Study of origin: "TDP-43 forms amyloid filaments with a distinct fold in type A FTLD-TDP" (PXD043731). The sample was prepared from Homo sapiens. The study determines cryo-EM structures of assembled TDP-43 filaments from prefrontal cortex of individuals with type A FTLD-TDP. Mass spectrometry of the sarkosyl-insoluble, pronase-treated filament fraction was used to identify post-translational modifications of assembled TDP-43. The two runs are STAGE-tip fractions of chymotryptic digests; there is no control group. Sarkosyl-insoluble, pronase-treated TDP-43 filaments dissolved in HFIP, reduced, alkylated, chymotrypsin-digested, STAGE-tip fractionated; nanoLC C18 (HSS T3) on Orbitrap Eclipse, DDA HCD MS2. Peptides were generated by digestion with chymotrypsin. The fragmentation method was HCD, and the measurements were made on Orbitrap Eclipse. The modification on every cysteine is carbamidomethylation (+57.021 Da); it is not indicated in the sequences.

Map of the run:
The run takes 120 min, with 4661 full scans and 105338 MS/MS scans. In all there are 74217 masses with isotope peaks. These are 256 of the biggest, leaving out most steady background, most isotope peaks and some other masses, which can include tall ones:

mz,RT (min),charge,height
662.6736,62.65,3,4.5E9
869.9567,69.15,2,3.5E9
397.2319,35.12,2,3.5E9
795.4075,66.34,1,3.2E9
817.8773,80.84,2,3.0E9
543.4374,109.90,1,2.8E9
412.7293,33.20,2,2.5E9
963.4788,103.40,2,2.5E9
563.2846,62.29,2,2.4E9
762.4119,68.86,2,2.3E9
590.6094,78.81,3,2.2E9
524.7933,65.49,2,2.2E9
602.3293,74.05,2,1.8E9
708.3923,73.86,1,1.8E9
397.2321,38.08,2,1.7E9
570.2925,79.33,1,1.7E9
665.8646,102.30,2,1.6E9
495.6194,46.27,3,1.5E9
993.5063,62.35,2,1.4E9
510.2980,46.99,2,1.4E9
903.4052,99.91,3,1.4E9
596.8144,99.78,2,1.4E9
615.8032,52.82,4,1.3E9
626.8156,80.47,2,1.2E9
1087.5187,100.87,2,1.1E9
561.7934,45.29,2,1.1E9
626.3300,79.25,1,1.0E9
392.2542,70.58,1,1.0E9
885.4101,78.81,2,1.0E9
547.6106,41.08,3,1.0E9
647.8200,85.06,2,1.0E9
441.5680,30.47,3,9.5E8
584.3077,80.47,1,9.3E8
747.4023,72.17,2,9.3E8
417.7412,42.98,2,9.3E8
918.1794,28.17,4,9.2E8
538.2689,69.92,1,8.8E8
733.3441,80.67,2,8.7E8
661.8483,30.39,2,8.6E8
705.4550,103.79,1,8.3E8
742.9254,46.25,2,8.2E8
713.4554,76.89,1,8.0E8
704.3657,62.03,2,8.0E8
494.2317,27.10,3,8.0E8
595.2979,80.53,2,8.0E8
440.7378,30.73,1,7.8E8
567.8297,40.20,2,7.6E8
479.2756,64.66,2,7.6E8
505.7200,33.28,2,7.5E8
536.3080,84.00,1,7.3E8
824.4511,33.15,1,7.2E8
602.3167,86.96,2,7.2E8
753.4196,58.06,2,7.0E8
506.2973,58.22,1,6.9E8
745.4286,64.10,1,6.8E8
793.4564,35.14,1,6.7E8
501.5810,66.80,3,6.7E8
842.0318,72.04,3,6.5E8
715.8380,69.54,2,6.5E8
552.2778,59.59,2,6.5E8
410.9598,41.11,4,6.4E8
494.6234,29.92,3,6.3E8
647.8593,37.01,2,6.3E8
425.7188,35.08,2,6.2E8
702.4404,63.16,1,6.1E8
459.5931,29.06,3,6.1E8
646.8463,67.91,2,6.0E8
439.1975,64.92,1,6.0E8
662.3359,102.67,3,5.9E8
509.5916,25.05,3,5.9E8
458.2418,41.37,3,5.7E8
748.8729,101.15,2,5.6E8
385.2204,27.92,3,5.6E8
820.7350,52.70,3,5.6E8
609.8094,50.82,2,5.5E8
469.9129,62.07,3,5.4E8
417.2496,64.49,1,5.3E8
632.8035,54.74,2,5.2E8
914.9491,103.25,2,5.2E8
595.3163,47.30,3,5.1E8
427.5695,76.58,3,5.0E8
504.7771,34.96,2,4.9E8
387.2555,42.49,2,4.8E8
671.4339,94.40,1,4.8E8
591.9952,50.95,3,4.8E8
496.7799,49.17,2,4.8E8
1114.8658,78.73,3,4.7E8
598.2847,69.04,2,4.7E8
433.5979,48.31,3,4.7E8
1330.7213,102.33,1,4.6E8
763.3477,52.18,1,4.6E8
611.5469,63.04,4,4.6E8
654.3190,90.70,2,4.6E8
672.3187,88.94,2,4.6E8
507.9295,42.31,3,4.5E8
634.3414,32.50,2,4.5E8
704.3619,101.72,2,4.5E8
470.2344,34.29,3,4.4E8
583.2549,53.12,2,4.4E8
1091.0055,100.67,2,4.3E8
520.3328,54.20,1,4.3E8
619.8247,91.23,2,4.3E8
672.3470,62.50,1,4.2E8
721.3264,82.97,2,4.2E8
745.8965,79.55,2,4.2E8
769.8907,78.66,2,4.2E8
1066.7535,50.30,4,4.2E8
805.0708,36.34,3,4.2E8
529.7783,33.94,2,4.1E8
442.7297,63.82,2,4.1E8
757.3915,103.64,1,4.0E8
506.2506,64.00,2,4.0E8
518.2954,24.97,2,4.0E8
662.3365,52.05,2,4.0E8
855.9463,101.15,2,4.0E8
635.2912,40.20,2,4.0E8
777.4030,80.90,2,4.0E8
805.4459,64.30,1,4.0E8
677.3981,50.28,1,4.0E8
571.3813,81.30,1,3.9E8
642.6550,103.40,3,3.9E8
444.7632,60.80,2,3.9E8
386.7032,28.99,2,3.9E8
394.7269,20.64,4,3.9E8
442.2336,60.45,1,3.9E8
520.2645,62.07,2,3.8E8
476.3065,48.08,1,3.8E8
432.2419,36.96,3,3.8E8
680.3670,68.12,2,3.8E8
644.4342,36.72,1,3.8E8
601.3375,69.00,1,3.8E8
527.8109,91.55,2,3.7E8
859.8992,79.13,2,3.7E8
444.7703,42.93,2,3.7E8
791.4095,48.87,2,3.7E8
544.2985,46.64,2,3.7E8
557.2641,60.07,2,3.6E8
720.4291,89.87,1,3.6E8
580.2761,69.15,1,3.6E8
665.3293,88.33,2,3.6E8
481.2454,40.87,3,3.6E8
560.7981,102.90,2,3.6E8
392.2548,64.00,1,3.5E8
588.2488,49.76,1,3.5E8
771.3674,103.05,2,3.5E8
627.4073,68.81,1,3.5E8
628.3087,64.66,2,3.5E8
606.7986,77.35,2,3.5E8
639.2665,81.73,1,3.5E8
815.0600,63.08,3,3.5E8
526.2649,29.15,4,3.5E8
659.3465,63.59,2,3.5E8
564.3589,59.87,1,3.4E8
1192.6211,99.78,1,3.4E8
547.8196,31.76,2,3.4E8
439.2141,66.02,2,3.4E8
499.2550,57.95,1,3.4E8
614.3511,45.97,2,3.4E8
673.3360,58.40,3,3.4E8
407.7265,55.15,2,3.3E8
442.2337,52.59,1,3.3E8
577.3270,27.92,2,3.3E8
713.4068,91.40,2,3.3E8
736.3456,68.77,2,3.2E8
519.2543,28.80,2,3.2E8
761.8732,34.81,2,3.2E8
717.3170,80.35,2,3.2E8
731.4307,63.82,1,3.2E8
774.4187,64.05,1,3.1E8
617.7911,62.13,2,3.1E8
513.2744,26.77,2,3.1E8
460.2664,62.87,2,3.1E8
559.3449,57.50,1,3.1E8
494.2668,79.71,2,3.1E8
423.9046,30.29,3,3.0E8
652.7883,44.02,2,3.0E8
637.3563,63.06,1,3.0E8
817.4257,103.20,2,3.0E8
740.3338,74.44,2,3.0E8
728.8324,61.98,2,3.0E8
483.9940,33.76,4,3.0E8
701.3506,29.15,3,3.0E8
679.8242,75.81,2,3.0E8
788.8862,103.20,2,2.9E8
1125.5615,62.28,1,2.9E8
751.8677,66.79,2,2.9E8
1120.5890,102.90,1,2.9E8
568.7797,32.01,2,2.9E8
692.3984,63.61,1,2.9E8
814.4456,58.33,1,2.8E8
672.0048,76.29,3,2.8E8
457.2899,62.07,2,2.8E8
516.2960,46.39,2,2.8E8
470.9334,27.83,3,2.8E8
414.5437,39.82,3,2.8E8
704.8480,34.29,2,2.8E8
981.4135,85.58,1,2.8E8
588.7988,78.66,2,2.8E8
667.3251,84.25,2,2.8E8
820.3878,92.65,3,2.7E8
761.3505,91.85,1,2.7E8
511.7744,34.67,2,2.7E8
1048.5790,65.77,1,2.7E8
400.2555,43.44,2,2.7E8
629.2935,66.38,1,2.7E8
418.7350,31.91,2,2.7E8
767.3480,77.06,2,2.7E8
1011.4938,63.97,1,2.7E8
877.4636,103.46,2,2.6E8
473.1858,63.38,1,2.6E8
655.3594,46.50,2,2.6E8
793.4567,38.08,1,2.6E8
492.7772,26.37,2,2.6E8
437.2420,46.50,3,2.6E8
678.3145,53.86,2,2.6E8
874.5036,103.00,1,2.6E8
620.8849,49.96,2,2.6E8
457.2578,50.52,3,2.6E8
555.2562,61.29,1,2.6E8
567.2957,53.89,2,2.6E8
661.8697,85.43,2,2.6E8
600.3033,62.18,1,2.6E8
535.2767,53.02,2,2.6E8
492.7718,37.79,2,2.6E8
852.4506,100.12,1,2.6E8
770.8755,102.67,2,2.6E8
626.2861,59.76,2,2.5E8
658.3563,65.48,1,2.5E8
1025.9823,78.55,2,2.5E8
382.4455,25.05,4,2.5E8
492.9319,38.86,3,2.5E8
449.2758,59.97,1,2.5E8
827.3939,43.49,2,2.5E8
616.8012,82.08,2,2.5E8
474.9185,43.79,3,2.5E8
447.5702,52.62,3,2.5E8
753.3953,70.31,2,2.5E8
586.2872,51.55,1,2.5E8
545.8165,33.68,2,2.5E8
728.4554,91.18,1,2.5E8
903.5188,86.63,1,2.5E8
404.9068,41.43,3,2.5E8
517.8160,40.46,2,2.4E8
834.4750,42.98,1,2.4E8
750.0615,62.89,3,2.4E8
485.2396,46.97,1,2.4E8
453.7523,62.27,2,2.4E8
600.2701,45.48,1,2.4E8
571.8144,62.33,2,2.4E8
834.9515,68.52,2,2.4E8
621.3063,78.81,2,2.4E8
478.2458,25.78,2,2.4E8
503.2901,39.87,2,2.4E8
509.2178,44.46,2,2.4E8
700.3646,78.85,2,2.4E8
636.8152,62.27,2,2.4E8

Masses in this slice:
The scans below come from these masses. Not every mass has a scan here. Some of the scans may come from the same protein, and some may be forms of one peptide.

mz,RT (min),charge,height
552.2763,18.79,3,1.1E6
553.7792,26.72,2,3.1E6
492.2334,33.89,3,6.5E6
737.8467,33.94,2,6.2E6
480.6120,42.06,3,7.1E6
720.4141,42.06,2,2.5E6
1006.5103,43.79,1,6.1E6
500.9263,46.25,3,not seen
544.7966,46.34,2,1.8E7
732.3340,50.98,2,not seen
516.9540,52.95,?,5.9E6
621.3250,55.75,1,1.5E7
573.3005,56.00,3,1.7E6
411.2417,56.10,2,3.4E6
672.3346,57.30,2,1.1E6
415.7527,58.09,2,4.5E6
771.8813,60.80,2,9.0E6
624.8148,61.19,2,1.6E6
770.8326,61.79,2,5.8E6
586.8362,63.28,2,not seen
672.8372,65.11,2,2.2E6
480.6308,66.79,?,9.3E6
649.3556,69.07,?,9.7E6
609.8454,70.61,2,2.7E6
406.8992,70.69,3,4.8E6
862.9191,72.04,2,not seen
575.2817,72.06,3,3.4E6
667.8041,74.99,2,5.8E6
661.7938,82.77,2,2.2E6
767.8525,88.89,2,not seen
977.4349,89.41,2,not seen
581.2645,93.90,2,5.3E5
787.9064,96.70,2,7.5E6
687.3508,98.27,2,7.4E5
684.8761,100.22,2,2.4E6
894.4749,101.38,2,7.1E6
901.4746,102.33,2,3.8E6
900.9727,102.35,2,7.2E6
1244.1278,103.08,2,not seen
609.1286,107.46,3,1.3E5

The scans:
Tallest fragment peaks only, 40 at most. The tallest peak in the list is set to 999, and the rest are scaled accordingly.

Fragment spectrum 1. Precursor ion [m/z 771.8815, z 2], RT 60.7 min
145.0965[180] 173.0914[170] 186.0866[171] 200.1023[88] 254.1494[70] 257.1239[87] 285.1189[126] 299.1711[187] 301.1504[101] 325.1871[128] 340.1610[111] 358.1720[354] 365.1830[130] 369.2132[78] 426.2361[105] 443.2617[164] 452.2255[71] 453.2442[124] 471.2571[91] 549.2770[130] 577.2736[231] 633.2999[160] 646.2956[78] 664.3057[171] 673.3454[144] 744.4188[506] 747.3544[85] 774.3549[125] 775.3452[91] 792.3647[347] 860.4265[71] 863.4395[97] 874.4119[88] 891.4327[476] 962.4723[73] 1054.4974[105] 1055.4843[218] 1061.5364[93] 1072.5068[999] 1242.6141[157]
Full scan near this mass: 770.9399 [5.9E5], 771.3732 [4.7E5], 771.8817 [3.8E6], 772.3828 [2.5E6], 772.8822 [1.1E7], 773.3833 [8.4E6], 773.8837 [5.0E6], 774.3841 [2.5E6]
Call: TAQGLPDLNHSQVY, probability 99%
Source protein: Regulator of nonsense transcripts 1 (UPF1, Q92900)
What each peak is: 145.0965 is a2; 173.0914 is b2; 186.0866 is internal-QG; 200.1023 is internal-AQ; 257.1239 is internal-AQG; 299.1711 is internal-QGL; 301.1504 is b3; 340.1610 is b4-H2O; 358.1720 is b4; 443.2617 is a5; 452.2255 is internal-LNHS; 453.2442 is b5-H2O; 471.2571 is b5; 577.2736 is internal-PDLNH; 633.2999 is y5; 664.3057 is internal-PDLNHS; 860.4265 is y7; 1054.4974 is y9-H2O; 1055.4843 is y9-NH3; 1072.5068 is y9; 1242.6141 is y11

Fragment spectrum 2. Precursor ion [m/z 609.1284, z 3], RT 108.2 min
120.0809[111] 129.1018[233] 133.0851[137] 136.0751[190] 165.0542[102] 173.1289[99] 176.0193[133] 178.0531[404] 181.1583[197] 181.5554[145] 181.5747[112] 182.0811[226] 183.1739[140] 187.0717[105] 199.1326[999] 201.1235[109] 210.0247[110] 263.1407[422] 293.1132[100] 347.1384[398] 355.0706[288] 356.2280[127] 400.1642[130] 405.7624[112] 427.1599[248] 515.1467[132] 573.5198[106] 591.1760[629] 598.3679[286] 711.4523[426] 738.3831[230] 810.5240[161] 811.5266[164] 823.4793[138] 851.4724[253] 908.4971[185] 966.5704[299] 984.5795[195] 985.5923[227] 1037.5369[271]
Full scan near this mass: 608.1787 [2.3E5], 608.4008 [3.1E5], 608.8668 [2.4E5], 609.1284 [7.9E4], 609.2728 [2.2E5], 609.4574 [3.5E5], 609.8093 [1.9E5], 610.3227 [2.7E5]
Call: no peptide assigned

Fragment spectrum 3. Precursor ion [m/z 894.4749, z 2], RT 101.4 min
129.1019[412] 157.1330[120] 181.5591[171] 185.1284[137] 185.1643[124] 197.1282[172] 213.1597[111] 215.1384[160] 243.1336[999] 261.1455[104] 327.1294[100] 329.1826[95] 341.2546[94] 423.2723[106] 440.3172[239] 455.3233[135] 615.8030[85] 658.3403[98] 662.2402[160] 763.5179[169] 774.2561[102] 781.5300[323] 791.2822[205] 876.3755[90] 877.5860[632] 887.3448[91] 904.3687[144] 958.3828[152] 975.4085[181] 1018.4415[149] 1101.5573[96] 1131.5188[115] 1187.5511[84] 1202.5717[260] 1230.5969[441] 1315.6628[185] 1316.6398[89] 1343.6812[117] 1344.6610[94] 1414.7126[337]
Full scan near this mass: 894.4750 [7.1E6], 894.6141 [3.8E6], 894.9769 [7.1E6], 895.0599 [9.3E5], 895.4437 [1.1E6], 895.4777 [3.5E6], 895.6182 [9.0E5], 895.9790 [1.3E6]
Call: VIKVPDNYGDEIAIEL, probability 99%
Source protein: Regulator of nonsense transcripts 1 (UPF1, Q92900)
What each peak is: 185.1643 is a2; 213.1597 is b2; 243.1336 is y2-H2O; 261.1455 is y2; 327.1294 is internal-PDN; 341.2546 is b3; 615.8030 is b11 2+; 662.2402 is internal-PDNYGD; 1101.5573 is b10; 1230.5969 is b11; 1343.6812 is b12; 1414.7126 is b13

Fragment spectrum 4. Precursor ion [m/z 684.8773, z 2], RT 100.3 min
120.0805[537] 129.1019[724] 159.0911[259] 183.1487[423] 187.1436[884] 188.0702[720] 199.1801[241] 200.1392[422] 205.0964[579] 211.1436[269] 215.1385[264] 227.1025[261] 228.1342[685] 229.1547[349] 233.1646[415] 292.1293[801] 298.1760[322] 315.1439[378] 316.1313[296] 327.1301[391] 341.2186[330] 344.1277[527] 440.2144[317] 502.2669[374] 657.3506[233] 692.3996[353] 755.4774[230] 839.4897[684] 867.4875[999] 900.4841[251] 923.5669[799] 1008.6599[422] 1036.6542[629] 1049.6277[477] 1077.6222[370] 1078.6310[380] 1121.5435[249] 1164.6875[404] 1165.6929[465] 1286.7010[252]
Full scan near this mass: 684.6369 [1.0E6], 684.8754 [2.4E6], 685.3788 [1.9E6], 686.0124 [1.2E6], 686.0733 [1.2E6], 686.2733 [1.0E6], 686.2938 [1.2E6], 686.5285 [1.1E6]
Call: VQRLCPIPISW, probability 95%
Source protein: Interferon regulatory factor 9 (IRF9, Q00978)
What each peak is: 159.0911 is Imm-W; 200.1392 is a2; 205.0964 is y1; 228.1342 is b2; 292.1293 is y2; 298.1760 is internal-PIS; 502.2669 is y4; 657.3506 is b5; 839.4897 is a7; 867.4875 is b7; 1049.6277 is a9; 1077.6222 is b9; 1078.6310 is b9 M+1

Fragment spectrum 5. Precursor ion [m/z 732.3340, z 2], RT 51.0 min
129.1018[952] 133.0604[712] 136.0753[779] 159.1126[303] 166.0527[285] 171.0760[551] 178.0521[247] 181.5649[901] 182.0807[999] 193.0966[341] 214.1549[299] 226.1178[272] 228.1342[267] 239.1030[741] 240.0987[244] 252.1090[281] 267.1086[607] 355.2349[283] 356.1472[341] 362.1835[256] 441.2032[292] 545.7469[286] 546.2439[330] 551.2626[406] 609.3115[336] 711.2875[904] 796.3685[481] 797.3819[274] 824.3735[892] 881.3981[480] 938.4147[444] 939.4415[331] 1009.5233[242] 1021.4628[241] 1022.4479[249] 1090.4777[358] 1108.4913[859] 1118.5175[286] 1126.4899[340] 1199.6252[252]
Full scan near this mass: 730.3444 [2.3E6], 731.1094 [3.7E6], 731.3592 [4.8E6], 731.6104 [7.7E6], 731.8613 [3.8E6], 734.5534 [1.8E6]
Call: HELGNCLGGTSVGY, probability 99%
Source protein: Transmembrane protein 168 (TMEM168, Q9H0V1)
What each peak is: 136.0753 is Imm-Y; 182.0807 is y1; 228.1342 is internal-LGG; 239.1030 is y2; 267.1086 is b2; 362.1835 is b3-H2O; 441.2032 is b8 2+; 551.2626 is b5; 711.2875 is b6; 824.3735 is b7; 881.3981 is b8; 938.4147 is b9; 1021.4628 is b10-H2O; 1022.4479 is b10-NH3; 1108.4913 is b11-H2O; 1126.4899 is b11

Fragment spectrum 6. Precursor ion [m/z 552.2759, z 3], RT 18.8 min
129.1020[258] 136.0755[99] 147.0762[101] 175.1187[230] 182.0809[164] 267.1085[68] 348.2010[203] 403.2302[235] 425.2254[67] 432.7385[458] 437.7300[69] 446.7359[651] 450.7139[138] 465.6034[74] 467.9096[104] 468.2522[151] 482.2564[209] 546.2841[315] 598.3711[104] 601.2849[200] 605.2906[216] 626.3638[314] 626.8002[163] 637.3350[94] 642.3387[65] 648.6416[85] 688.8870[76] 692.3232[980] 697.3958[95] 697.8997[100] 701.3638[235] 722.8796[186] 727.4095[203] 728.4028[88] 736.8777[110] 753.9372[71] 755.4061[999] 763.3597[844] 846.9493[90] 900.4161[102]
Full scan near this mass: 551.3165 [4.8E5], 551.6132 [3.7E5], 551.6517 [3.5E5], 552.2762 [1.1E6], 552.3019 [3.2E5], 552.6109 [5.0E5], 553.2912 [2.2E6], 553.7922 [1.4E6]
Call: IRNIEEHASSDVER, probability 99%
Source protein: Ras-related protein Rab-8B (RAB8B, Q92930)
What each peak is: 175.1187 is y1; 267.1085 is internal-EH; 403.2302 is y3; 437.7300 is b7-H2O 2+; 446.7359 is b7 2+; 450.7139 is y8 2+; 482.2564 is b8 2+; 598.3711 is a5; 605.2906 is y5; 626.3638 is b5; 626.8002 is b11 2+; 692.3232 is y6; 727.4095 is a6; 755.4061 is b6; 763.3597 is y7; 900.4161 is y8

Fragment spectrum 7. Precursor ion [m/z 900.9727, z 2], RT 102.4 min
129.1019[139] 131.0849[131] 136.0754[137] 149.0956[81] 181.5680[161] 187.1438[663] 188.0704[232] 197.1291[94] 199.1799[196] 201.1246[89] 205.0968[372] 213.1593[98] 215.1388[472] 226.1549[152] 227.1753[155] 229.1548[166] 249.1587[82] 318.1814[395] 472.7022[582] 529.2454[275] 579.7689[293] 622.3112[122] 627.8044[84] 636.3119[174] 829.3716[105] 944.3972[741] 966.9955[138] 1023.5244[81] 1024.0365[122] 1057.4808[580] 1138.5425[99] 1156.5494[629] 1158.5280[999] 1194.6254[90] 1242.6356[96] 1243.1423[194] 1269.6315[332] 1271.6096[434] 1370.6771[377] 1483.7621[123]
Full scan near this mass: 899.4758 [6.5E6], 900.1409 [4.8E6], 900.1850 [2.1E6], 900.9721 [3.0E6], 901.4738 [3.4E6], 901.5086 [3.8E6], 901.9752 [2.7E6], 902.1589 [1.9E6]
Call: TLPKTDSGNEDLVIIW, probability 90%
Source protein: Regulator of nonsense transcripts 1 (UPF1, Q92900)
What each peak is: 187.1438 is a2; 197.1291 is b2-H2O; 199.1799 is internal-II-CO; 205.0968 is y1; 213.1593 is internal-LV; 215.1388 is b2; 226.1549 is internal-PK; 227.1753 is internal-II; 318.1814 is y2; 579.7689 is b11 2+; 636.3119 is b12 2+; 1158.5280 is b11; 1271.6096 is b12; 1370.6771 is b13; 1483.7621 is b14

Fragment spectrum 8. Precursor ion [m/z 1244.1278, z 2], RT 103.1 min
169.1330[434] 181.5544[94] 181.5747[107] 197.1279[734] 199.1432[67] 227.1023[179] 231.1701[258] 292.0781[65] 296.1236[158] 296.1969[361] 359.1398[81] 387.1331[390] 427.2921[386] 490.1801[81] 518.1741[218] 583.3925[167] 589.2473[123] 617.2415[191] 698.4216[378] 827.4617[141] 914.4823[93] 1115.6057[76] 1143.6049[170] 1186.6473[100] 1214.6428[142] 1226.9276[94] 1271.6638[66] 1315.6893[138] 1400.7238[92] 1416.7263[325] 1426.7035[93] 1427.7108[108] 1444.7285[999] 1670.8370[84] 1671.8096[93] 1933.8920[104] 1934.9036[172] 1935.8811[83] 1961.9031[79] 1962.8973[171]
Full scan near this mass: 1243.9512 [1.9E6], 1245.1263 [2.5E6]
Call: RSILIDESTQATEPECMVPVVL, probability 99%
Source protein: Regulator of nonsense transcripts 1 (UPF1, Q92900)
What each peak is: 169.1330 is internal-VP-CO; 197.1279 is internal-VP; 199.1432 is internal-VV; 227.1023 is internal-EP; 231.1701 is y2; 292.0781 is internal-CM; 296.1969 is internal-VPV; 387.1331 is internal-PEC; 427.2921 is y4; 518.1741 is internal-PECM; 583.3925 is b5; 617.2415 is internal-PECMV; 698.4216 is b6; 827.4617 is b7; 914.4823 is b8; 1115.6057 is a10; 1143.6049 is b10; 1186.6473 is a11; 1214.6428 is b11; 1315.6893 is b12; 1426.7035 is b13-H2O; 1427.7108 is b13-NH3; 1444.7285 is b13; 1670.8370 is b15; 1933.8920 is a17; 1934.9036 is a17 M+1; 1961.9031 is b17; 1962.8973 is b17 M+1

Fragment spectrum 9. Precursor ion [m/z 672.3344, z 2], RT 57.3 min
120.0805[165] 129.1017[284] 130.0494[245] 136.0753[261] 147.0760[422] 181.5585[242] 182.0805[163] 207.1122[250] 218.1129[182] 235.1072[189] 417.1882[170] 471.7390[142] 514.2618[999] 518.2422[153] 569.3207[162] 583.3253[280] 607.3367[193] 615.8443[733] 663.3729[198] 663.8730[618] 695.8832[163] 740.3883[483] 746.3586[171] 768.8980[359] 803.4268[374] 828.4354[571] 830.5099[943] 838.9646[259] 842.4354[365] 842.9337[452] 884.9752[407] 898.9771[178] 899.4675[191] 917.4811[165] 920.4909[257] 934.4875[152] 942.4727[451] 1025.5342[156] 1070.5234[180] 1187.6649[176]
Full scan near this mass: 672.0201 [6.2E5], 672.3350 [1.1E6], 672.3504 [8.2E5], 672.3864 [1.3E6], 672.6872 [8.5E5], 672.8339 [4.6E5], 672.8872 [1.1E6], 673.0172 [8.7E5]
Call: SSVGAPVEVTHNF, probability 90%
Source protein: Regulator of nonsense transcripts 1 (UPF1, Q92900)
What each peak is: 120.0805 is Imm-F; 147.0760 is a2; 417.1882 is y3; 471.7390 is y8 2+; 518.2422 is y4; 746.3586 is y6; 942.4727 is y8; 1070.5234 is y10

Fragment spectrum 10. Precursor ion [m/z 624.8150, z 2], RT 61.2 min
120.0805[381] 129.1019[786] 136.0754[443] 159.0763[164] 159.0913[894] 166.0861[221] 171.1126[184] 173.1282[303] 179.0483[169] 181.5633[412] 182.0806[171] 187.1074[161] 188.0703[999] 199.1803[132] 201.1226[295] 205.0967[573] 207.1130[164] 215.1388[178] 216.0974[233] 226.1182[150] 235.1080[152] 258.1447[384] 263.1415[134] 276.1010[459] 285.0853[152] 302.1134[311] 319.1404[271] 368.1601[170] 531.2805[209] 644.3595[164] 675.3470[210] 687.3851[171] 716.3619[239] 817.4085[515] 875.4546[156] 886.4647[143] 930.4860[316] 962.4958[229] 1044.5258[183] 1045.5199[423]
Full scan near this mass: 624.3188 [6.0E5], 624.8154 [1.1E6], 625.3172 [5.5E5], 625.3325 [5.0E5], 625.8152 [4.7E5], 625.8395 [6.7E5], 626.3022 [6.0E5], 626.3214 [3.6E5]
Call: ASQSSLKDINW, probability 99%
Source protein: Regulator of nonsense transcripts 1 (UPF1, Q92900)
What each peak is: 159.0763 is b2; 159.0913 is Imm-W; 205.0967 is y1; 302.1134 is y2-NH3; 319.1404 is y2; 675.3470 is y5; 817.4085 is b8; 875.4546 is y7; 930.4860 is b9; 962.4958 is y8; 1044.5258 is b10

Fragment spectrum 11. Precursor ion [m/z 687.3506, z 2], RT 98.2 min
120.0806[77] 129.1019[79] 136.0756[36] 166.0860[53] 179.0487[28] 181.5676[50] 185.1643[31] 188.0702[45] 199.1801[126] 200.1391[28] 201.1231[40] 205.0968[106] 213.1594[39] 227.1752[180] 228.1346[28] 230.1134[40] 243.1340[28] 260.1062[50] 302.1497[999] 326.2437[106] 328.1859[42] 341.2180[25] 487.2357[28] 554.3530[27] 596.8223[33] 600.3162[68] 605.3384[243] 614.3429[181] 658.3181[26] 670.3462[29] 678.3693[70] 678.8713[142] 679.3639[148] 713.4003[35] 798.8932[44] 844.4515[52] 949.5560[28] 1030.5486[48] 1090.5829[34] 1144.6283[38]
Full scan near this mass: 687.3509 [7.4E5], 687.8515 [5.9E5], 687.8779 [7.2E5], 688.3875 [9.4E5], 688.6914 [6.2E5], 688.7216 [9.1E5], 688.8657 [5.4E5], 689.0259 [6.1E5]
Call: IIVLDSENSTPW, probability 90%
Source protein: Transmembrane protein 168 (TMEM168, Q9H0V1)
What each peak is: 185.1643 is internal-IV-CO; 199.1801 is a2; 205.0968 is y1; 213.1594 is internal-IV; 227.1752 is b2; 302.1497 is y2; 326.2437 is b3; 328.1859 is internal-VLD; 554.3530 is b5

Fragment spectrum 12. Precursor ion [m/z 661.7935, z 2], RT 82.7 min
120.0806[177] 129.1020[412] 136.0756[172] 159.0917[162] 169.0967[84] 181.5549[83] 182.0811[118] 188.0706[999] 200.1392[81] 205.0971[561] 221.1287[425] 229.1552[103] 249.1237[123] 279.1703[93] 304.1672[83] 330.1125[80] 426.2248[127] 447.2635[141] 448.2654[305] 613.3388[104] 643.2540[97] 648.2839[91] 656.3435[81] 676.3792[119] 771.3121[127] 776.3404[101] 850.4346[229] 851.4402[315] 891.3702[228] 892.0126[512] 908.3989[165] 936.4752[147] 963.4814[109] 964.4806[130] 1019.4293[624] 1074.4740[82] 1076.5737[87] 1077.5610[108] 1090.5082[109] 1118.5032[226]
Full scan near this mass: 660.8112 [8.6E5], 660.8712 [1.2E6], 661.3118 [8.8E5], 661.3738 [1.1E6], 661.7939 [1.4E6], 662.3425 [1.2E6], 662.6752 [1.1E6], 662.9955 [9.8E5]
Call: TFFDHQDQVW, probability 99%
Source protein: Superkiller complex protein 8 (SKIC8, Q9GZS3)
What each peak is: 120.0806 is Imm-F; 159.0917 is Imm-W; 205.0971 is y1; 221.1287 is a2; 249.1237 is b2; 304.1672 is y2; 648.2839 is b5; 776.3404 is b6; 891.3702 is b7; 1019.4293 is b8; 1074.4740 is y8; 1090.5082 is a9; 1118.5032 is b9

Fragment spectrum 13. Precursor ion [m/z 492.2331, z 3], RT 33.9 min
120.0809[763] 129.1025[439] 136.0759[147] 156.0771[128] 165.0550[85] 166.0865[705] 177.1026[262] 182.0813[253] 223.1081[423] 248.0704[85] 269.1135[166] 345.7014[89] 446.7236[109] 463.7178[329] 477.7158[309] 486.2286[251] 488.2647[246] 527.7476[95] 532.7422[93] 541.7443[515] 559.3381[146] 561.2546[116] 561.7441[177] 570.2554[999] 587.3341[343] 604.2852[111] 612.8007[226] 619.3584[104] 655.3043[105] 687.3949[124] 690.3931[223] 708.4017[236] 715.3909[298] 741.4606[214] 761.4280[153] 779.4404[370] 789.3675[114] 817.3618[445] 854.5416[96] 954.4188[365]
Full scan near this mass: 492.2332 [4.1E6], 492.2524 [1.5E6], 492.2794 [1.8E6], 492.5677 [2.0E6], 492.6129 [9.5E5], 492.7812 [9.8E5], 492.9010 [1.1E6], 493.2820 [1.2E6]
Call: SCVRANEHQGIGF, probability 99%
Source protein: Regulator of nonsense transcripts 1 (UPF1, Q92900)
What each peak is: 120.0809 is Imm-F; 166.0865 is y1; 223.1081 is y2; 248.0704 is b2; 477.7158 is b8 2+; 486.2286 is parent-H2O 3+; 532.7422 is b9-H2O 2+; 541.7443 is b9 2+; 561.2546 is b10-H2O 2+; 561.7441 is b10-NH3 2+; 570.2554 is b10 2+; 655.3043 is b12 2+; 789.3675 is a7; 817.3618 is b7; 954.4188 is b8

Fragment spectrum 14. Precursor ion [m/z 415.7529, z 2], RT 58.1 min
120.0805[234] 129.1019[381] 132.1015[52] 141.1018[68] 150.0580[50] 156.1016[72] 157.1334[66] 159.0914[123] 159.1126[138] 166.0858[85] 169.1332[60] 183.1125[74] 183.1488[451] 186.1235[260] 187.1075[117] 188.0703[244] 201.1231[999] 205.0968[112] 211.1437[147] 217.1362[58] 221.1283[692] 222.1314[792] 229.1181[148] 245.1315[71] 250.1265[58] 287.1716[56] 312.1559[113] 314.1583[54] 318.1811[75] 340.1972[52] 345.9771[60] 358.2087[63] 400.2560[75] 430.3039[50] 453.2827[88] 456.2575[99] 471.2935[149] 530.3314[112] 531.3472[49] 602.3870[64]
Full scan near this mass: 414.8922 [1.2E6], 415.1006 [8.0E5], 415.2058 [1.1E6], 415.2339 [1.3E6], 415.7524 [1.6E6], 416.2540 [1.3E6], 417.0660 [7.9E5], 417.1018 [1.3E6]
Call: DIATGKLL, probability 85%
Source protein: Superkiller complex protein 8 (SKIC8, Q9GZS3)
What each peak is: 132.1015 is y1; 201.1231 is a2; 229.1181 is b2; 287.1716 is internal-TGK; 358.2087 is internal-ATGK; 400.2560 is internal-TGKL; 430.3039 is y4; 531.3472 is y5; 602.3870 is y6

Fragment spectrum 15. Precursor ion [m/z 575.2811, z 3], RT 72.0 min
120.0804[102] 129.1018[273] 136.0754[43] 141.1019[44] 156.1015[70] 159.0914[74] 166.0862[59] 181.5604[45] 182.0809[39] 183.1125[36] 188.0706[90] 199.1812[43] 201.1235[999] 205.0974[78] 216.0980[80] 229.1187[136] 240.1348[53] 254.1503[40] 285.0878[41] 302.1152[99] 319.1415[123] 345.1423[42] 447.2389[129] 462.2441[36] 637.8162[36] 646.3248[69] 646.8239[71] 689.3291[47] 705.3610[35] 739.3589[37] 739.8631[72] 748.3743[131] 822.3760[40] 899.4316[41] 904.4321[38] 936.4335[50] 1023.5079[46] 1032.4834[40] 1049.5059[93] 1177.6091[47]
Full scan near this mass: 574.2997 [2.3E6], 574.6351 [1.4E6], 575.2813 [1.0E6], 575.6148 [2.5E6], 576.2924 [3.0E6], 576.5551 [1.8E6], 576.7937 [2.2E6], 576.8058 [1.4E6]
Call: DITNEKSFDNIKNW, probability 90%
Source protein: Ras-related protein Rab-8B (RAB8B, Q92930)
What each peak is: 120.0804 is Imm-F; 159.0914 is Imm-W; 201.1235 is a2; 205.0974 is y1; 216.0980 is internal-TN; 229.1187 is b2; 302.1152 is y2-NH3; 319.1415 is y2; 345.1423 is internal-TNE; 447.2389 is y3; 689.3291 is y11-NH3 2+; 739.3589 is y12-H2O 2+; 739.8631 is y12-NH3 2+; 748.3743 is y12 2+; 1023.5079 is y8; 1032.4834 is b9-H2O

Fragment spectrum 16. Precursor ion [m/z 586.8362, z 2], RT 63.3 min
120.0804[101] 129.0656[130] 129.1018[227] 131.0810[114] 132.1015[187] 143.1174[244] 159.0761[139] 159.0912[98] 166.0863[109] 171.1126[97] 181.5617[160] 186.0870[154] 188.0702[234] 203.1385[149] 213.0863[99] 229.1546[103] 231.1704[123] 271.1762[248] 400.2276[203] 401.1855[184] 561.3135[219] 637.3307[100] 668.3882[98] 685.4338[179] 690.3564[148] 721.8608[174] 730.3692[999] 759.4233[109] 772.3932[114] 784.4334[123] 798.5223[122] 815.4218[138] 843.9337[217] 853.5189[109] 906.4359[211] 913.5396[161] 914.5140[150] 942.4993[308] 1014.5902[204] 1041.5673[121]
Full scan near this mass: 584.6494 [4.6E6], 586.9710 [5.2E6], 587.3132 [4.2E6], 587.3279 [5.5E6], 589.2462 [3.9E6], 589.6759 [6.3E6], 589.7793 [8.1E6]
Call: SATDIQRVAVL, probability 99%
Source protein: FAST kinase domain-containing protein 2, mitochondrial (FASTKD2, Q9NYY8)
What each peak is: 131.0810 is a2; 132.1015 is y1; 159.0761 is b2; 231.1704 is y2; 685.4338 is y6; 772.3932 is b7; 798.5223 is y7; 913.5396 is y8; 942.4993 is b9; 1014.5902 is y9; 1041.5673 is b10

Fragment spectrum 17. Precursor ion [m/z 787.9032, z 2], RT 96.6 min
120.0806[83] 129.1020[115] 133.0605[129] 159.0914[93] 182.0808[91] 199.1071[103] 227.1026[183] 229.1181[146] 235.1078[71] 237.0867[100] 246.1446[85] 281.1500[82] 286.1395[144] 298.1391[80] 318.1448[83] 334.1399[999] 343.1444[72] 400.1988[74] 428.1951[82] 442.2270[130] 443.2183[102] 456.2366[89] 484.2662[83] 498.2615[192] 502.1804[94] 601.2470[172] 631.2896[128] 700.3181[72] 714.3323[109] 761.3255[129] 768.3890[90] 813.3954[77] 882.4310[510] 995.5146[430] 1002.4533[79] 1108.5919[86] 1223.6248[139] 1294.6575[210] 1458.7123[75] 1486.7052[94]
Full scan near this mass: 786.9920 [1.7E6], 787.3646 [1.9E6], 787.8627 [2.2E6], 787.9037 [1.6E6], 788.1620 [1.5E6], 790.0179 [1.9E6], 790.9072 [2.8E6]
Call: LHTISSENLLDAVY, probability 98%
Source protein: FAST kinase domain-containing protein 2, mitochondrial (FASTKD2, Q9NYY8)
What each peak is: 182.0808 is y1; 281.1500 is y2; 286.1395 is internal-DAV; 498.2615 is b9 2+; 768.3890 is b7; 882.4310 is b8; 995.5146 is b9; 1108.5919 is b10; 1223.6248 is b11; 1294.6575 is b12

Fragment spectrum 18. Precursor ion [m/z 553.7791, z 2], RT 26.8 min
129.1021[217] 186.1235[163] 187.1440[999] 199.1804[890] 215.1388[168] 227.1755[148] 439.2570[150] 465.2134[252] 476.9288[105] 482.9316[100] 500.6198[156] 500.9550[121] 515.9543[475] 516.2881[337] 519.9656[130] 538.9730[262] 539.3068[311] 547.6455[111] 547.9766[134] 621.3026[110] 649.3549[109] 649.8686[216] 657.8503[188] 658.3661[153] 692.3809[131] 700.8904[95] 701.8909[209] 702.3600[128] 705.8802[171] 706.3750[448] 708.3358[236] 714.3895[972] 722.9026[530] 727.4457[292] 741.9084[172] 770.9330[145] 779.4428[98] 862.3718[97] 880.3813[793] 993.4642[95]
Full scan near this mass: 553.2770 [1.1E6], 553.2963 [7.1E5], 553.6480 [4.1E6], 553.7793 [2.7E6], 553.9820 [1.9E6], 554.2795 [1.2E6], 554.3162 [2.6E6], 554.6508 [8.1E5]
Call: LIGDSGVGKTC, probability 99%
Source protein: Ras-related protein Rab-8B (RAB8B, Q92930) (or a close relative)
What each peak is: 199.1804 is a2; 227.1755 is b2; 465.2134 is y4; 621.3026 is y6; 708.3358 is y7; 862.3718 is y9-H2O; 880.3813 is y9; 993.4642 is y10

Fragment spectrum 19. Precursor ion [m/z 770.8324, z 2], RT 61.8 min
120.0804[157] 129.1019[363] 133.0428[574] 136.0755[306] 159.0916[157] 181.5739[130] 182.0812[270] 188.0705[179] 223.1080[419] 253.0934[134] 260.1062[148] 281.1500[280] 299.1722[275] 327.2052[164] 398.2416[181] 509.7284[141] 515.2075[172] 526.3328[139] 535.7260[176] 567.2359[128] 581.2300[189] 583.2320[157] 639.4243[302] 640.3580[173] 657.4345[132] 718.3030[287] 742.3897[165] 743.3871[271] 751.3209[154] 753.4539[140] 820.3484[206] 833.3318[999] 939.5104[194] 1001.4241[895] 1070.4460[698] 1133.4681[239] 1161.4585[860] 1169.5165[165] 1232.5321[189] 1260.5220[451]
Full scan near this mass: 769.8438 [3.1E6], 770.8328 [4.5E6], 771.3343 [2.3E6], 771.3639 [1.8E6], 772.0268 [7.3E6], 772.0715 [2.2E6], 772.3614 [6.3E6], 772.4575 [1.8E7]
Call: SYCGIHDPACVVY, probability 99%
Source protein: Regulator of nonsense transcripts 1 (UPF1, Q92900)
What each peak is: 133.0428 is Imm-C(cam); 136.0755 is Imm-Y; 182.0812 is y1; 223.1080 is a2; 253.0934 is internal-HD; 260.1062 is internal-CV; 281.1500 is y2; 581.2300 is b5; 718.3030 is b6; 833.3318 is b7; 1001.4241 is b9; 1161.4585 is b10; 1232.5321 is a11; 1260.5220 is b11

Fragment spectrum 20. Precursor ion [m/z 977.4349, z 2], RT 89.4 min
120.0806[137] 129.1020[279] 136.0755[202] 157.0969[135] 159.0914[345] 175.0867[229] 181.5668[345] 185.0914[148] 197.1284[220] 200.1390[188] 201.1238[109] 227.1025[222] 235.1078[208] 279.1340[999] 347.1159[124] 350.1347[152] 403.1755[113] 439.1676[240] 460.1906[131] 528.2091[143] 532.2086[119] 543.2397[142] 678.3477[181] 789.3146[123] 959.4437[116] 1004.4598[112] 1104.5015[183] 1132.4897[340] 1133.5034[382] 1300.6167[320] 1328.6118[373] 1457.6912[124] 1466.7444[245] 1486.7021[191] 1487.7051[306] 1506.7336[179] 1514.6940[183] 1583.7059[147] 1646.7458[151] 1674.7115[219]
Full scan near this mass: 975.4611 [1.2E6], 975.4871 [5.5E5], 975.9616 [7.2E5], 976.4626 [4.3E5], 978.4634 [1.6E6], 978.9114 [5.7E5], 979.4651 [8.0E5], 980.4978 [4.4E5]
Call: RMDEQELTEPVWCPY with an M+1 precursor, probability 99%
Source protein: WD repeat-containing protein 11 (WDR11, Q9BZH6)
What each peak is: 136.0755 is Imm-Y; 159.0914 is Imm-W; 279.1340 is y2; 403.1755 is b3; 439.1676 is y3; 532.2086 is b4; 543.2397 is internal-PVWC; 789.3146 is b6; 1104.5015 is a9; 1132.4897 is b9; 1300.6167 is a11; 1328.6118 is b11; 1486.7021 is a12; 1487.7051 is a12 M+1; 1514.6940 is b12; 1674.7115 is b13

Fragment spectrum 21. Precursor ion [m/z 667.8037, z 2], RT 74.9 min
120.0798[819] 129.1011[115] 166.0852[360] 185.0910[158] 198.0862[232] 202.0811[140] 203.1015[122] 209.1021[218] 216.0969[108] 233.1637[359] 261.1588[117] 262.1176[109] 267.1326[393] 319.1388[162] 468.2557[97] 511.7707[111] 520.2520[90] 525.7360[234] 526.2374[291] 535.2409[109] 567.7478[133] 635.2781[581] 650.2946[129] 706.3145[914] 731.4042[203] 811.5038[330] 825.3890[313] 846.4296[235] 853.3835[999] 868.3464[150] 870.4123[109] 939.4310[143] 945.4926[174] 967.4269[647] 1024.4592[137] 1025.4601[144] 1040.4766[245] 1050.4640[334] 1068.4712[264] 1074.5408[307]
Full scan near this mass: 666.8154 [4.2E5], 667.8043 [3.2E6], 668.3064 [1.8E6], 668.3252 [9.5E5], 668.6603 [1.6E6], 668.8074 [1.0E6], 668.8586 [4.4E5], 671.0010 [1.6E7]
Call: RFSEDAFNTTF, probability 99%
Source protein: Ras-related protein Rab-8B (RAB8B, Q92930)
What each peak is: 120.0798 is Imm-F; 166.0852 is y1; 185.0910 is internal-TT-H2O; 198.0862 is internal-NT-H2O; 203.1015 is internal-TT; 216.0969 is internal-NT; 262.1176 is internal-FN; 267.1326 is y2; 520.2520 is b4; 525.7360 is b9-H2O 2+; 526.2374 is b9-H2O 2+ M+1; 635.2781 is b5; 706.3145 is b6; 825.3890 is a7; 853.3835 is b7; 939.4310 is a8; 967.4269 is b8; 1040.4766 is a9; 1050.4640 is b9-H2O; 1068.4712 is b9

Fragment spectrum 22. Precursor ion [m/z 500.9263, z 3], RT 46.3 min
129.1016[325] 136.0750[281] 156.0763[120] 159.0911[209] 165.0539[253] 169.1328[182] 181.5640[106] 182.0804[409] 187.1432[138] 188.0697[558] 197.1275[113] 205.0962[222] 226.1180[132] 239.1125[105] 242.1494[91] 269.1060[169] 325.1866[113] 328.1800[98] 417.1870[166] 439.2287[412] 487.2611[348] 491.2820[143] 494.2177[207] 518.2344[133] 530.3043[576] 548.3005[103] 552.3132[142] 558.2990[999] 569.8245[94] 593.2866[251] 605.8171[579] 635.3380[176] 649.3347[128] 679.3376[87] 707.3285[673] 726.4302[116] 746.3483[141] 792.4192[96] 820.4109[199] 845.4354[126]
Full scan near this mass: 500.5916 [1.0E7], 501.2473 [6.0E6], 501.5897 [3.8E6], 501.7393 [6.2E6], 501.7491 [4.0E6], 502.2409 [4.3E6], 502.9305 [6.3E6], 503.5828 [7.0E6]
Call: RSSVGAPVEVTHNF with an M+1 precursor, probability 90%
Source protein: Regulator of nonsense transcripts 1 (UPF1, Q92900)
What each peak is: 328.1800 is b7 2+; 417.1870 is y3; 487.2611 is b5; 518.2344 is y4; 530.3043 is a6; 558.2990 is b6; 746.3483 is y6

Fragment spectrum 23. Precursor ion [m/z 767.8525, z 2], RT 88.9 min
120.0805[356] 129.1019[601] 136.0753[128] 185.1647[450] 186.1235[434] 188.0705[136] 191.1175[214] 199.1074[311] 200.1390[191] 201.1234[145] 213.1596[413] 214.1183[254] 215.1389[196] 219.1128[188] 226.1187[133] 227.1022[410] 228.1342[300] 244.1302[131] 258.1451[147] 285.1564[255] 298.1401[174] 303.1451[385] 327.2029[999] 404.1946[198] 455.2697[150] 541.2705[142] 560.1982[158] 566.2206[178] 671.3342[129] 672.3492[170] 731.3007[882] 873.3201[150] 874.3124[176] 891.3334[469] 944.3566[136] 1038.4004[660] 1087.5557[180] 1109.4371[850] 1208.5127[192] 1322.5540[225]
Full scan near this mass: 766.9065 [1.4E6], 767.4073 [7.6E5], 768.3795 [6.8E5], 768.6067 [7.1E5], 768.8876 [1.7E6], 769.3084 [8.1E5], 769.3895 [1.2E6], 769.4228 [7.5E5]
Call: VLNVAFCPDDTHF, probability 99%
Source protein: Superkiller complex protein 8 (SKIC8, Q9GZS3)
What each peak is: 120.0805 is Imm-F; 185.1647 is a2; 186.1235 is internal-NV-CO; 191.1175 is internal-AF-CO; 200.1390 is internal-LN-CO; 213.1596 is b2; 214.1183 is internal-NV; 219.1128 is internal-AF; 228.1342 is internal-LN; 285.1564 is internal-NVA; 303.1451 is y2; 327.2029 is b3; 404.1946 is y3; 566.2206 is internal-PDDTH; 731.3007 is y6; 873.3201 is y7-H2O; 891.3334 is y7; 1038.4004 is y8; 1109.4371 is y9; 1208.5127 is y10; 1322.5540 is y11

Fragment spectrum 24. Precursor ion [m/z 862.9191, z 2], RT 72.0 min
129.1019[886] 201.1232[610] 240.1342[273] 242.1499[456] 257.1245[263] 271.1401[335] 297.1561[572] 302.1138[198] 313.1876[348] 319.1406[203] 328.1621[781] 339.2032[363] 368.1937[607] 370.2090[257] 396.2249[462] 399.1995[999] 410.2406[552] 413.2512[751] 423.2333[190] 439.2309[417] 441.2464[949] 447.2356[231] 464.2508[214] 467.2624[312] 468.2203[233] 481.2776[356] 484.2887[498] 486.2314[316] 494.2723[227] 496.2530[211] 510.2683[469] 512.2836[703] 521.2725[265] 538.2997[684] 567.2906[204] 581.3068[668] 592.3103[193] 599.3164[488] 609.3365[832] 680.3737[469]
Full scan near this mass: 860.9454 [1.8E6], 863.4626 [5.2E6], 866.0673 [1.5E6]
Call: DITNEKSFDNIKNW with an M+1 precursor, probability 45%
Source protein: Ras-related protein Rab-8B (RAB8B, Q92930), if the peptide is right
What each peak is: 201.1232 is a2; 302.1138 is y2-NH3; 319.1406 is y2; 447.2356 is y3; 468.2203 is b8 2+; 567.2906 is y9-H2O 2+

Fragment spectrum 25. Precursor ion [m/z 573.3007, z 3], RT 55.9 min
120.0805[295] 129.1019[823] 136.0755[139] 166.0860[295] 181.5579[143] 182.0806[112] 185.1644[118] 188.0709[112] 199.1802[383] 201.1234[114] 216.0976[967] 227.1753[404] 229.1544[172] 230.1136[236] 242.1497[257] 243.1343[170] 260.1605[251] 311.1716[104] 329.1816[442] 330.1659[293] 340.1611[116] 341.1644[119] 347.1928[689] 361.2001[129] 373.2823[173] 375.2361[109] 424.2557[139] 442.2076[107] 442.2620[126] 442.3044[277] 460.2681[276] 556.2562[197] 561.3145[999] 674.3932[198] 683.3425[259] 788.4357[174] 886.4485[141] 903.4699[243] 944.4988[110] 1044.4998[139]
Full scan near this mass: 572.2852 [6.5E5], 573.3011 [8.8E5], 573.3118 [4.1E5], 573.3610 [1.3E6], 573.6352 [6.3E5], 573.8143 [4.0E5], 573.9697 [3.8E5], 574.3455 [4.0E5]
Call: LKESQTQDNITVRW, probability 90%
Source protein: Regulator of nonsense transcripts 1 (UPF1, Q92900)
What each peak is: 311.1716 is internal-NIT-H2O; 329.1816 is internal-NIT; 361.2001 is y2; 460.2681 is y3; 561.3145 is y4; 674.3932 is y5; 788.4357 is y6; 886.4485 is y7-NH3; 903.4699 is y7; 1044.4998 is b9

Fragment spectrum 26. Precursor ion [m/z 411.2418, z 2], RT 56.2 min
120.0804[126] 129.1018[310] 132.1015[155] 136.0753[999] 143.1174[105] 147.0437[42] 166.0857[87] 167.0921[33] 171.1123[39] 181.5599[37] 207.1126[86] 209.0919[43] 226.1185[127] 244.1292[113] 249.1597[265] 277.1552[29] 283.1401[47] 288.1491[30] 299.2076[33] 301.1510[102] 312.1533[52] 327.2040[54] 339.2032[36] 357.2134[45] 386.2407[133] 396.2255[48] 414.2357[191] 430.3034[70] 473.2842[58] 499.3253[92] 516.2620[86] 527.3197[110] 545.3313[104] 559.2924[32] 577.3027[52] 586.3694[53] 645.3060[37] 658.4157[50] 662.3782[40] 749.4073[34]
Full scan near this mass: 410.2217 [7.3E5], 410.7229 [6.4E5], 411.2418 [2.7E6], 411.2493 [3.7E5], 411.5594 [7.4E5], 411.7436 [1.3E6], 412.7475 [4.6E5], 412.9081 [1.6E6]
Call: YLDKGIL, probability 85%; LYDKGLL, probability 10%
Source protein: Oxysterol-binding protein-related protein 3 (OSBPL3, Q9H4L5)
What each peak is (top candidate): 132.1015 is y1; 136.0753 is Imm-Y; 143.1174 is internal-GI-CO; 171.1123 is internal-GI; 244.1292 is internal-DK; 249.1597 is a2; 277.1552 is b2; 299.2076 is internal-KGI; 301.1510 is internal-DKG; 357.2134 is internal-LDK; 414.2357 is internal-LDKG; 430.3034 is y4; 527.3197 is y5-H2O; 545.3313 is y5; 559.2924 is b5-H2O; 577.3027 is b5; 658.4157 is y6

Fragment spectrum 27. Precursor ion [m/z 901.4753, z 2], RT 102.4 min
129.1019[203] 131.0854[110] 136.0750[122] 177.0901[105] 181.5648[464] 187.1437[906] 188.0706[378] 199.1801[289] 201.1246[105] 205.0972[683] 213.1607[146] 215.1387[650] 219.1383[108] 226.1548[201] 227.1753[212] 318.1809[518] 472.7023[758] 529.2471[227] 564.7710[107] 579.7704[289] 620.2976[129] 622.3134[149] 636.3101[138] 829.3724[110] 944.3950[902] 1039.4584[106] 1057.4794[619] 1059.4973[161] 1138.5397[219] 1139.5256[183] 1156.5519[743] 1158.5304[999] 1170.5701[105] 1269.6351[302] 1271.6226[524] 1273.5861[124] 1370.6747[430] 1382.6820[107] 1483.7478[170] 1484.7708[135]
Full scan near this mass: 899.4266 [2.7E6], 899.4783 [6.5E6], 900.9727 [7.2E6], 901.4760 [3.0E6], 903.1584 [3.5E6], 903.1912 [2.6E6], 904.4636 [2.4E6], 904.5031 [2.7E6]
Call: TLPKTDSGNEDLVIIW with an M+1 precursor, probability 90%
Source protein: Regulator of nonsense transcripts 1 (UPF1, Q92900)
What each peak is: 187.1437 is a2; 199.1801 is internal-II-CO; 205.0972 is y1; 213.1607 is internal-LV; 215.1387 is b2; 226.1548 is internal-PK; 227.1753 is internal-II; 318.1809 is y2; 579.7704 is b11 2+; 636.3101 is b12 2+; 1158.5304 is b11; 1271.6226 is b12; 1370.6747 is b13; 1483.7478 is b14

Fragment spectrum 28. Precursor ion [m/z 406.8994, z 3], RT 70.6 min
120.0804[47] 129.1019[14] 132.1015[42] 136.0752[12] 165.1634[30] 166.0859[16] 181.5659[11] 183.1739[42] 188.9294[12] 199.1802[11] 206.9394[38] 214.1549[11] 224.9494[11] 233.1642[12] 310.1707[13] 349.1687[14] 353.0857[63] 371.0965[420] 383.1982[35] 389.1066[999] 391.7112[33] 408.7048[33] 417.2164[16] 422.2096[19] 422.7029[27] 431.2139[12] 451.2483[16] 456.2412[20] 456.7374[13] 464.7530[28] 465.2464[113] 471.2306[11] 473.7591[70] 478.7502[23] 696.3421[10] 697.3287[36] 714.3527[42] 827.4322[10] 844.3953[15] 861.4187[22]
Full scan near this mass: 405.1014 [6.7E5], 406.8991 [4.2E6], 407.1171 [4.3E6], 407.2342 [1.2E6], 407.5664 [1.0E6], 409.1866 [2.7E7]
Call: QGREKDFIIL, probability 90%
Source protein: Regulator of nonsense transcripts 1 (UPF1, Q92900)
What each peak is: 120.0804 is Imm-F; 132.1015 is y1; 349.1687 is b6-NH3 2+; 422.2096 is b7-H2O 2+; 422.7029 is b7-NH3 2+; 431.2139 is b7 2+; 471.2306 is b4; 478.7502 is b8-H2O 2+; 696.3421 is b6-H2O; 697.3287 is b6-NH3; 714.3527 is b6; 844.3953 is b7-NH3; 861.4187 is b7

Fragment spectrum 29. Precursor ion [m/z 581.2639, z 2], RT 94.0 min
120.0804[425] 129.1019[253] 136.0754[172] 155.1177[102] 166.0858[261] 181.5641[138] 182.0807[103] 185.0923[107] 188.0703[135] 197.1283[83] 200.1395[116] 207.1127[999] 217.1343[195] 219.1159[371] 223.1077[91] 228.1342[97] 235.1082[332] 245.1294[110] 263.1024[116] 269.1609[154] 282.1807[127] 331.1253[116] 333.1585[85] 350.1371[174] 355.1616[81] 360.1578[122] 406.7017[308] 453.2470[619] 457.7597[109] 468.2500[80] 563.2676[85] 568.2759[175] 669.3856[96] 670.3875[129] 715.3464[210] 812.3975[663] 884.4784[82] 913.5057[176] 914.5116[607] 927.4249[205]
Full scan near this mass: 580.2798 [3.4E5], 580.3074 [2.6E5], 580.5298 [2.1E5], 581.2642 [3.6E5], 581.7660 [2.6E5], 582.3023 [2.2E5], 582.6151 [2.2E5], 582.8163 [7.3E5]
Call: SFDPFDPSHL, probability 99%
Source protein: WD repeat-containing protein 11 (WDR11, Q9BZH6)
What each peak is: 120.0804 is Imm-F; 185.0923 is internal-PS; 207.1127 is a2; 217.1343 is internal-PF-CO; 235.1082 is b2; 245.1294 is internal-PF; 263.1024 is internal-FD; 269.1609 is y2; 350.1371 is b3; 360.1578 is internal-FDP; 406.7017 is y7 2+; 453.2470 is y4; 568.2759 is y5; 715.3464 is y6; 812.3975 is y7; 927.4249 is y8

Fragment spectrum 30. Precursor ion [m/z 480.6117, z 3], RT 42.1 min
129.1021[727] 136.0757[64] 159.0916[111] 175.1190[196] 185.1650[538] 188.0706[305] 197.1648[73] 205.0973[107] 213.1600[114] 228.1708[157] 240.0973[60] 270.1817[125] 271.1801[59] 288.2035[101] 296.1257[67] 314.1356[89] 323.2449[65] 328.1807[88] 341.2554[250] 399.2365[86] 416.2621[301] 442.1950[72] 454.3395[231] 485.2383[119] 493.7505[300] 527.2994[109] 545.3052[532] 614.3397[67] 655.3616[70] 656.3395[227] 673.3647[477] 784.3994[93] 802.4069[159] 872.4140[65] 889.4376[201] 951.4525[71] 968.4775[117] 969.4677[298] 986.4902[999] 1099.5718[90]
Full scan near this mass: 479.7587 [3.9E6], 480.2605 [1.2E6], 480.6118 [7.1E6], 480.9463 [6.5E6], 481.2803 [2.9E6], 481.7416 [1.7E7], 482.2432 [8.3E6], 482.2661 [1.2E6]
Call: LVKIPSEQEQLR, probability 99%
Source protein: Regulator of nonsense transcripts 1 (UPF1, Q92900)
What each peak is: 175.1190 is y1; 185.1650 is a2; 213.1600 is b2; 228.1708 is internal-VK; 271.1801 is y2-NH3; 288.2035 is y2; 296.1257 is internal-PSE-H2O; 314.1356 is internal-PSE; 323.2449 is b3-H2O; 328.1807 is y5-H2O 2+; 341.2554 is b3; 399.2365 is y3-NH3; 416.2621 is y3; 442.1950 is internal-PSEQ; 454.3395 is b4; 485.2383 is y8-NH3 2+; 493.7505 is y8 2+; 527.2994 is y4-H2O; 545.3052 is y4; 614.3397 is y10 2+; 656.3395 is y5-NH3; 673.3647 is y5; 784.3994 is y6-H2O; 802.4069 is y6; 872.4140 is y7-NH3; 889.4376 is y7; 968.4775 is y8-H2O; 969.4677 is y8-NH3; 986.4902 is y8; 1099.5718 is y9

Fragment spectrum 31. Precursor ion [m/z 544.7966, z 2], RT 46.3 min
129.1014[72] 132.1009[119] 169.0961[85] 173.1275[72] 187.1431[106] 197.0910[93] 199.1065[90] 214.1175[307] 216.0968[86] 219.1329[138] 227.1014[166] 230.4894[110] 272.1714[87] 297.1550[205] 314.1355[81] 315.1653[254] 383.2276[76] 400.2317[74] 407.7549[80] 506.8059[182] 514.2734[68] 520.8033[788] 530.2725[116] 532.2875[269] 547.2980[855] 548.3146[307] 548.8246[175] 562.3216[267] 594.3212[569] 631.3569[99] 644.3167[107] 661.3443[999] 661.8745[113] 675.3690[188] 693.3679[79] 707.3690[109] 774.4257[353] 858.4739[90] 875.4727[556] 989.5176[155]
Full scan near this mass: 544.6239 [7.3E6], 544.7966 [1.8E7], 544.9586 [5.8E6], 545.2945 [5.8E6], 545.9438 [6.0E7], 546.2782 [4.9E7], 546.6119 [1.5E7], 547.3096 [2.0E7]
Call: VNTINPGARF, probability 99%
Source protein: Regulator of nonsense transcripts 1 (UPF1, Q92900)
What each peak is: 197.0910 is b2-NH3; 214.1175 is b2; 216.0968 is internal-NT; 297.1550 is b3-H2O; 315.1653 is b3; 530.2725 is y5-NH3; 547.2980 is y5; 644.3167 is y6-NH3; 661.3443 is y6; 774.4257 is y7; 875.4727 is y8; 989.5176 is y9

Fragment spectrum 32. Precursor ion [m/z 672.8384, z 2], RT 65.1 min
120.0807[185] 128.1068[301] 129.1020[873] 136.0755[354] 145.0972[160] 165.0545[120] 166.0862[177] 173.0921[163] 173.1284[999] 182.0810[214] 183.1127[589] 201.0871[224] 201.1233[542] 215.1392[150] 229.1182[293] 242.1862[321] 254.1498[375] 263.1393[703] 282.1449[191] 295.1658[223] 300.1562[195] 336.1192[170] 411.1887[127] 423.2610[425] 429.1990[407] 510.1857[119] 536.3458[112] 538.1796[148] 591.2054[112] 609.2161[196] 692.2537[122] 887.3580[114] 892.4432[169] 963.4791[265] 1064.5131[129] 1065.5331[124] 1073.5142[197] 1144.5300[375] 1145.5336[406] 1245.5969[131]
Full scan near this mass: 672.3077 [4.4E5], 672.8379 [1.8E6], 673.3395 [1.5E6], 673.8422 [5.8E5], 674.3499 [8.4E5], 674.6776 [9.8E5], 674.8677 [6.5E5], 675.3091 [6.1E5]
Call: VTASDDGYIKIY, probability 99%
Source protein: Superkiller complex protein 8 (SKIC8, Q9GZS3)
What each peak is: 136.0755 is Imm-Y; 145.0972 is internal-TA-CO; 173.0921 is internal-TA; 173.1284 is a2; 182.0810 is y1; 183.1127 is b2-H2O; 201.1233 is b2; 242.1862 is internal-IK; 254.1498 is b3-H2O; 295.1658 is y2; 336.1192 is internal-DGY; 423.2610 is y3; 536.3458 is y4; 1073.5142 is y9; 1245.5969 is y11

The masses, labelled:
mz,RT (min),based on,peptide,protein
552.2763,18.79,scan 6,IRNIEEHASSDVER,RAB8B
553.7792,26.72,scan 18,LIGDSGVGKTC,RAB8B (or a close relative)
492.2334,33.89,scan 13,SCVRANEHQGIGF,UPF1
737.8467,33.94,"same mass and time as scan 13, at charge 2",SCVRANEHQGIGF,UPF1
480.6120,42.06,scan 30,LVKIPSEQEQLR,UPF1
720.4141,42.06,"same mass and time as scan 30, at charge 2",LVKIPSEQEQLR,UPF1
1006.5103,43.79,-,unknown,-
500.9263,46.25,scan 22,RSSVGAPVEVTHNF with an M+1 precursor,UPF1
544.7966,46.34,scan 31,VNTINPGARF,UPF1
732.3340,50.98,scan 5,HELGNCLGGTSVGY,TMEM168
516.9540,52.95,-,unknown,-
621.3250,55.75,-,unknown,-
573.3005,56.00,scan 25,LKESQTQDNITVRW,UPF1
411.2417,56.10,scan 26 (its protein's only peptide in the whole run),YLDKGIL,OSBPL3 (rests on one peptide)
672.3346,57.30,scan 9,SSVGAPVEVTHNF,UPF1
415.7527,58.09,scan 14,DIATGKLL,SKIC8
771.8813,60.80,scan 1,TAQGLPDLNHSQVY,UPF1
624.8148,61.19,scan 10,ASQSSLKDINW,UPF1
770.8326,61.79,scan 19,SYCGIHDPACVVY,UPF1
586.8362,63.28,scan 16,SATDIQRVAVL,FASTKD2
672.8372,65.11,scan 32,VTASDDGYIKIY,SKIC8
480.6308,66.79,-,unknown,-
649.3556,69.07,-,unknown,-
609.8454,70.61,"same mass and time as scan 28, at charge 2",QGREKDFIIL,UPF1
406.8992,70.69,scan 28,QGREKDFIIL,UPF1
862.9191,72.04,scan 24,DITNEKSFDNIKNW with an M+1 precursor (only a guess),"RAB8B, if the peptide is right"
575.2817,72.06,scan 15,DITNEKSFDNIKNW,RAB8B
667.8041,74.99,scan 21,RFSEDAFNTTF,RAB8B
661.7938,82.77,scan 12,TFFDHQDQVW,SKIC8
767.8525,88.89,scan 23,VLNVAFCPDDTHF,SKIC8
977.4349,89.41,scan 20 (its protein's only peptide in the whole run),RMDEQELTEPVWCPY with an M+1 precursor,WDR11 (rests on one peptide)
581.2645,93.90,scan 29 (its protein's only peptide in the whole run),SFDPFDPSHL,WDR11 (rests on one peptide)
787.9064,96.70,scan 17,LHTISSENLLDAVY,FASTKD2
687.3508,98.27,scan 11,IIVLDSENSTPW,TMEM168
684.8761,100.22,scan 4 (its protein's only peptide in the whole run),VQRLCPIPISW,IRF9 (rests on one peptide)
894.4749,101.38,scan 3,VIKVPDNYGDEIAIEL,UPF1
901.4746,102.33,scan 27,TLPKTDSGNEDLVIIW with an M+1 precursor,UPF1
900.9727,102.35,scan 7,TLPKTDSGNEDLVIIW,UPF1
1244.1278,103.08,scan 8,RSILIDESTQATEPECMVPVVL,UPF1
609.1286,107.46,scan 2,unknown,-

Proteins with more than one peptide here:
- Scans 1, 3, 7, 8, 9, 10, 13, 19, 22, 25, 27, 28, 30 and 31: 13 peptides of Regulator of nonsense transcripts 1 (UPF1, Q92900). These scans cover residues 124-136, 214-224, 242-253, 320-333, 346-361, 391-420, 475-488, 642-663, 841-863 and 931-940 of its 1129 residues.
- Scans 5 and 11: 2 peptides of Transmembrane protein 168 (TMEM168, Q9H0V1). These scans cover residues 401-414 and 541-552 of its 697 residues.
- Scans 6, 15, 18 and 21: 4 peptides of Ras-related protein Rab-8B (RAB8B, Q92930). These scans cover residues 13-23, 27-37 and 89-116 of its 207 residues. 1 of the peptides could also come from a close relative. Scan 24 may belong here too.
- Scans 12, 14, 23 and 32: 4 peptides of Superkiller complex protein 8 (SKIC8, Q9GZS3). These scans cover residues 176-183, 206-217, 235-247 and 269-278 of its 305 residues.
- Scans 16 and 17: 2 peptides of FAST kinase domain-containing protein 2, mitochondrial (FASTKD2, Q9NYY8). These scans cover residues 490-503 and 627-637 of its 710 residues.
- Scans 20 and 29: 2 peptides of WD repeat-containing protein 11 (WDR11, Q9BZH6). These scans cover residues 165-174 and 831-845 of its 1224 residues.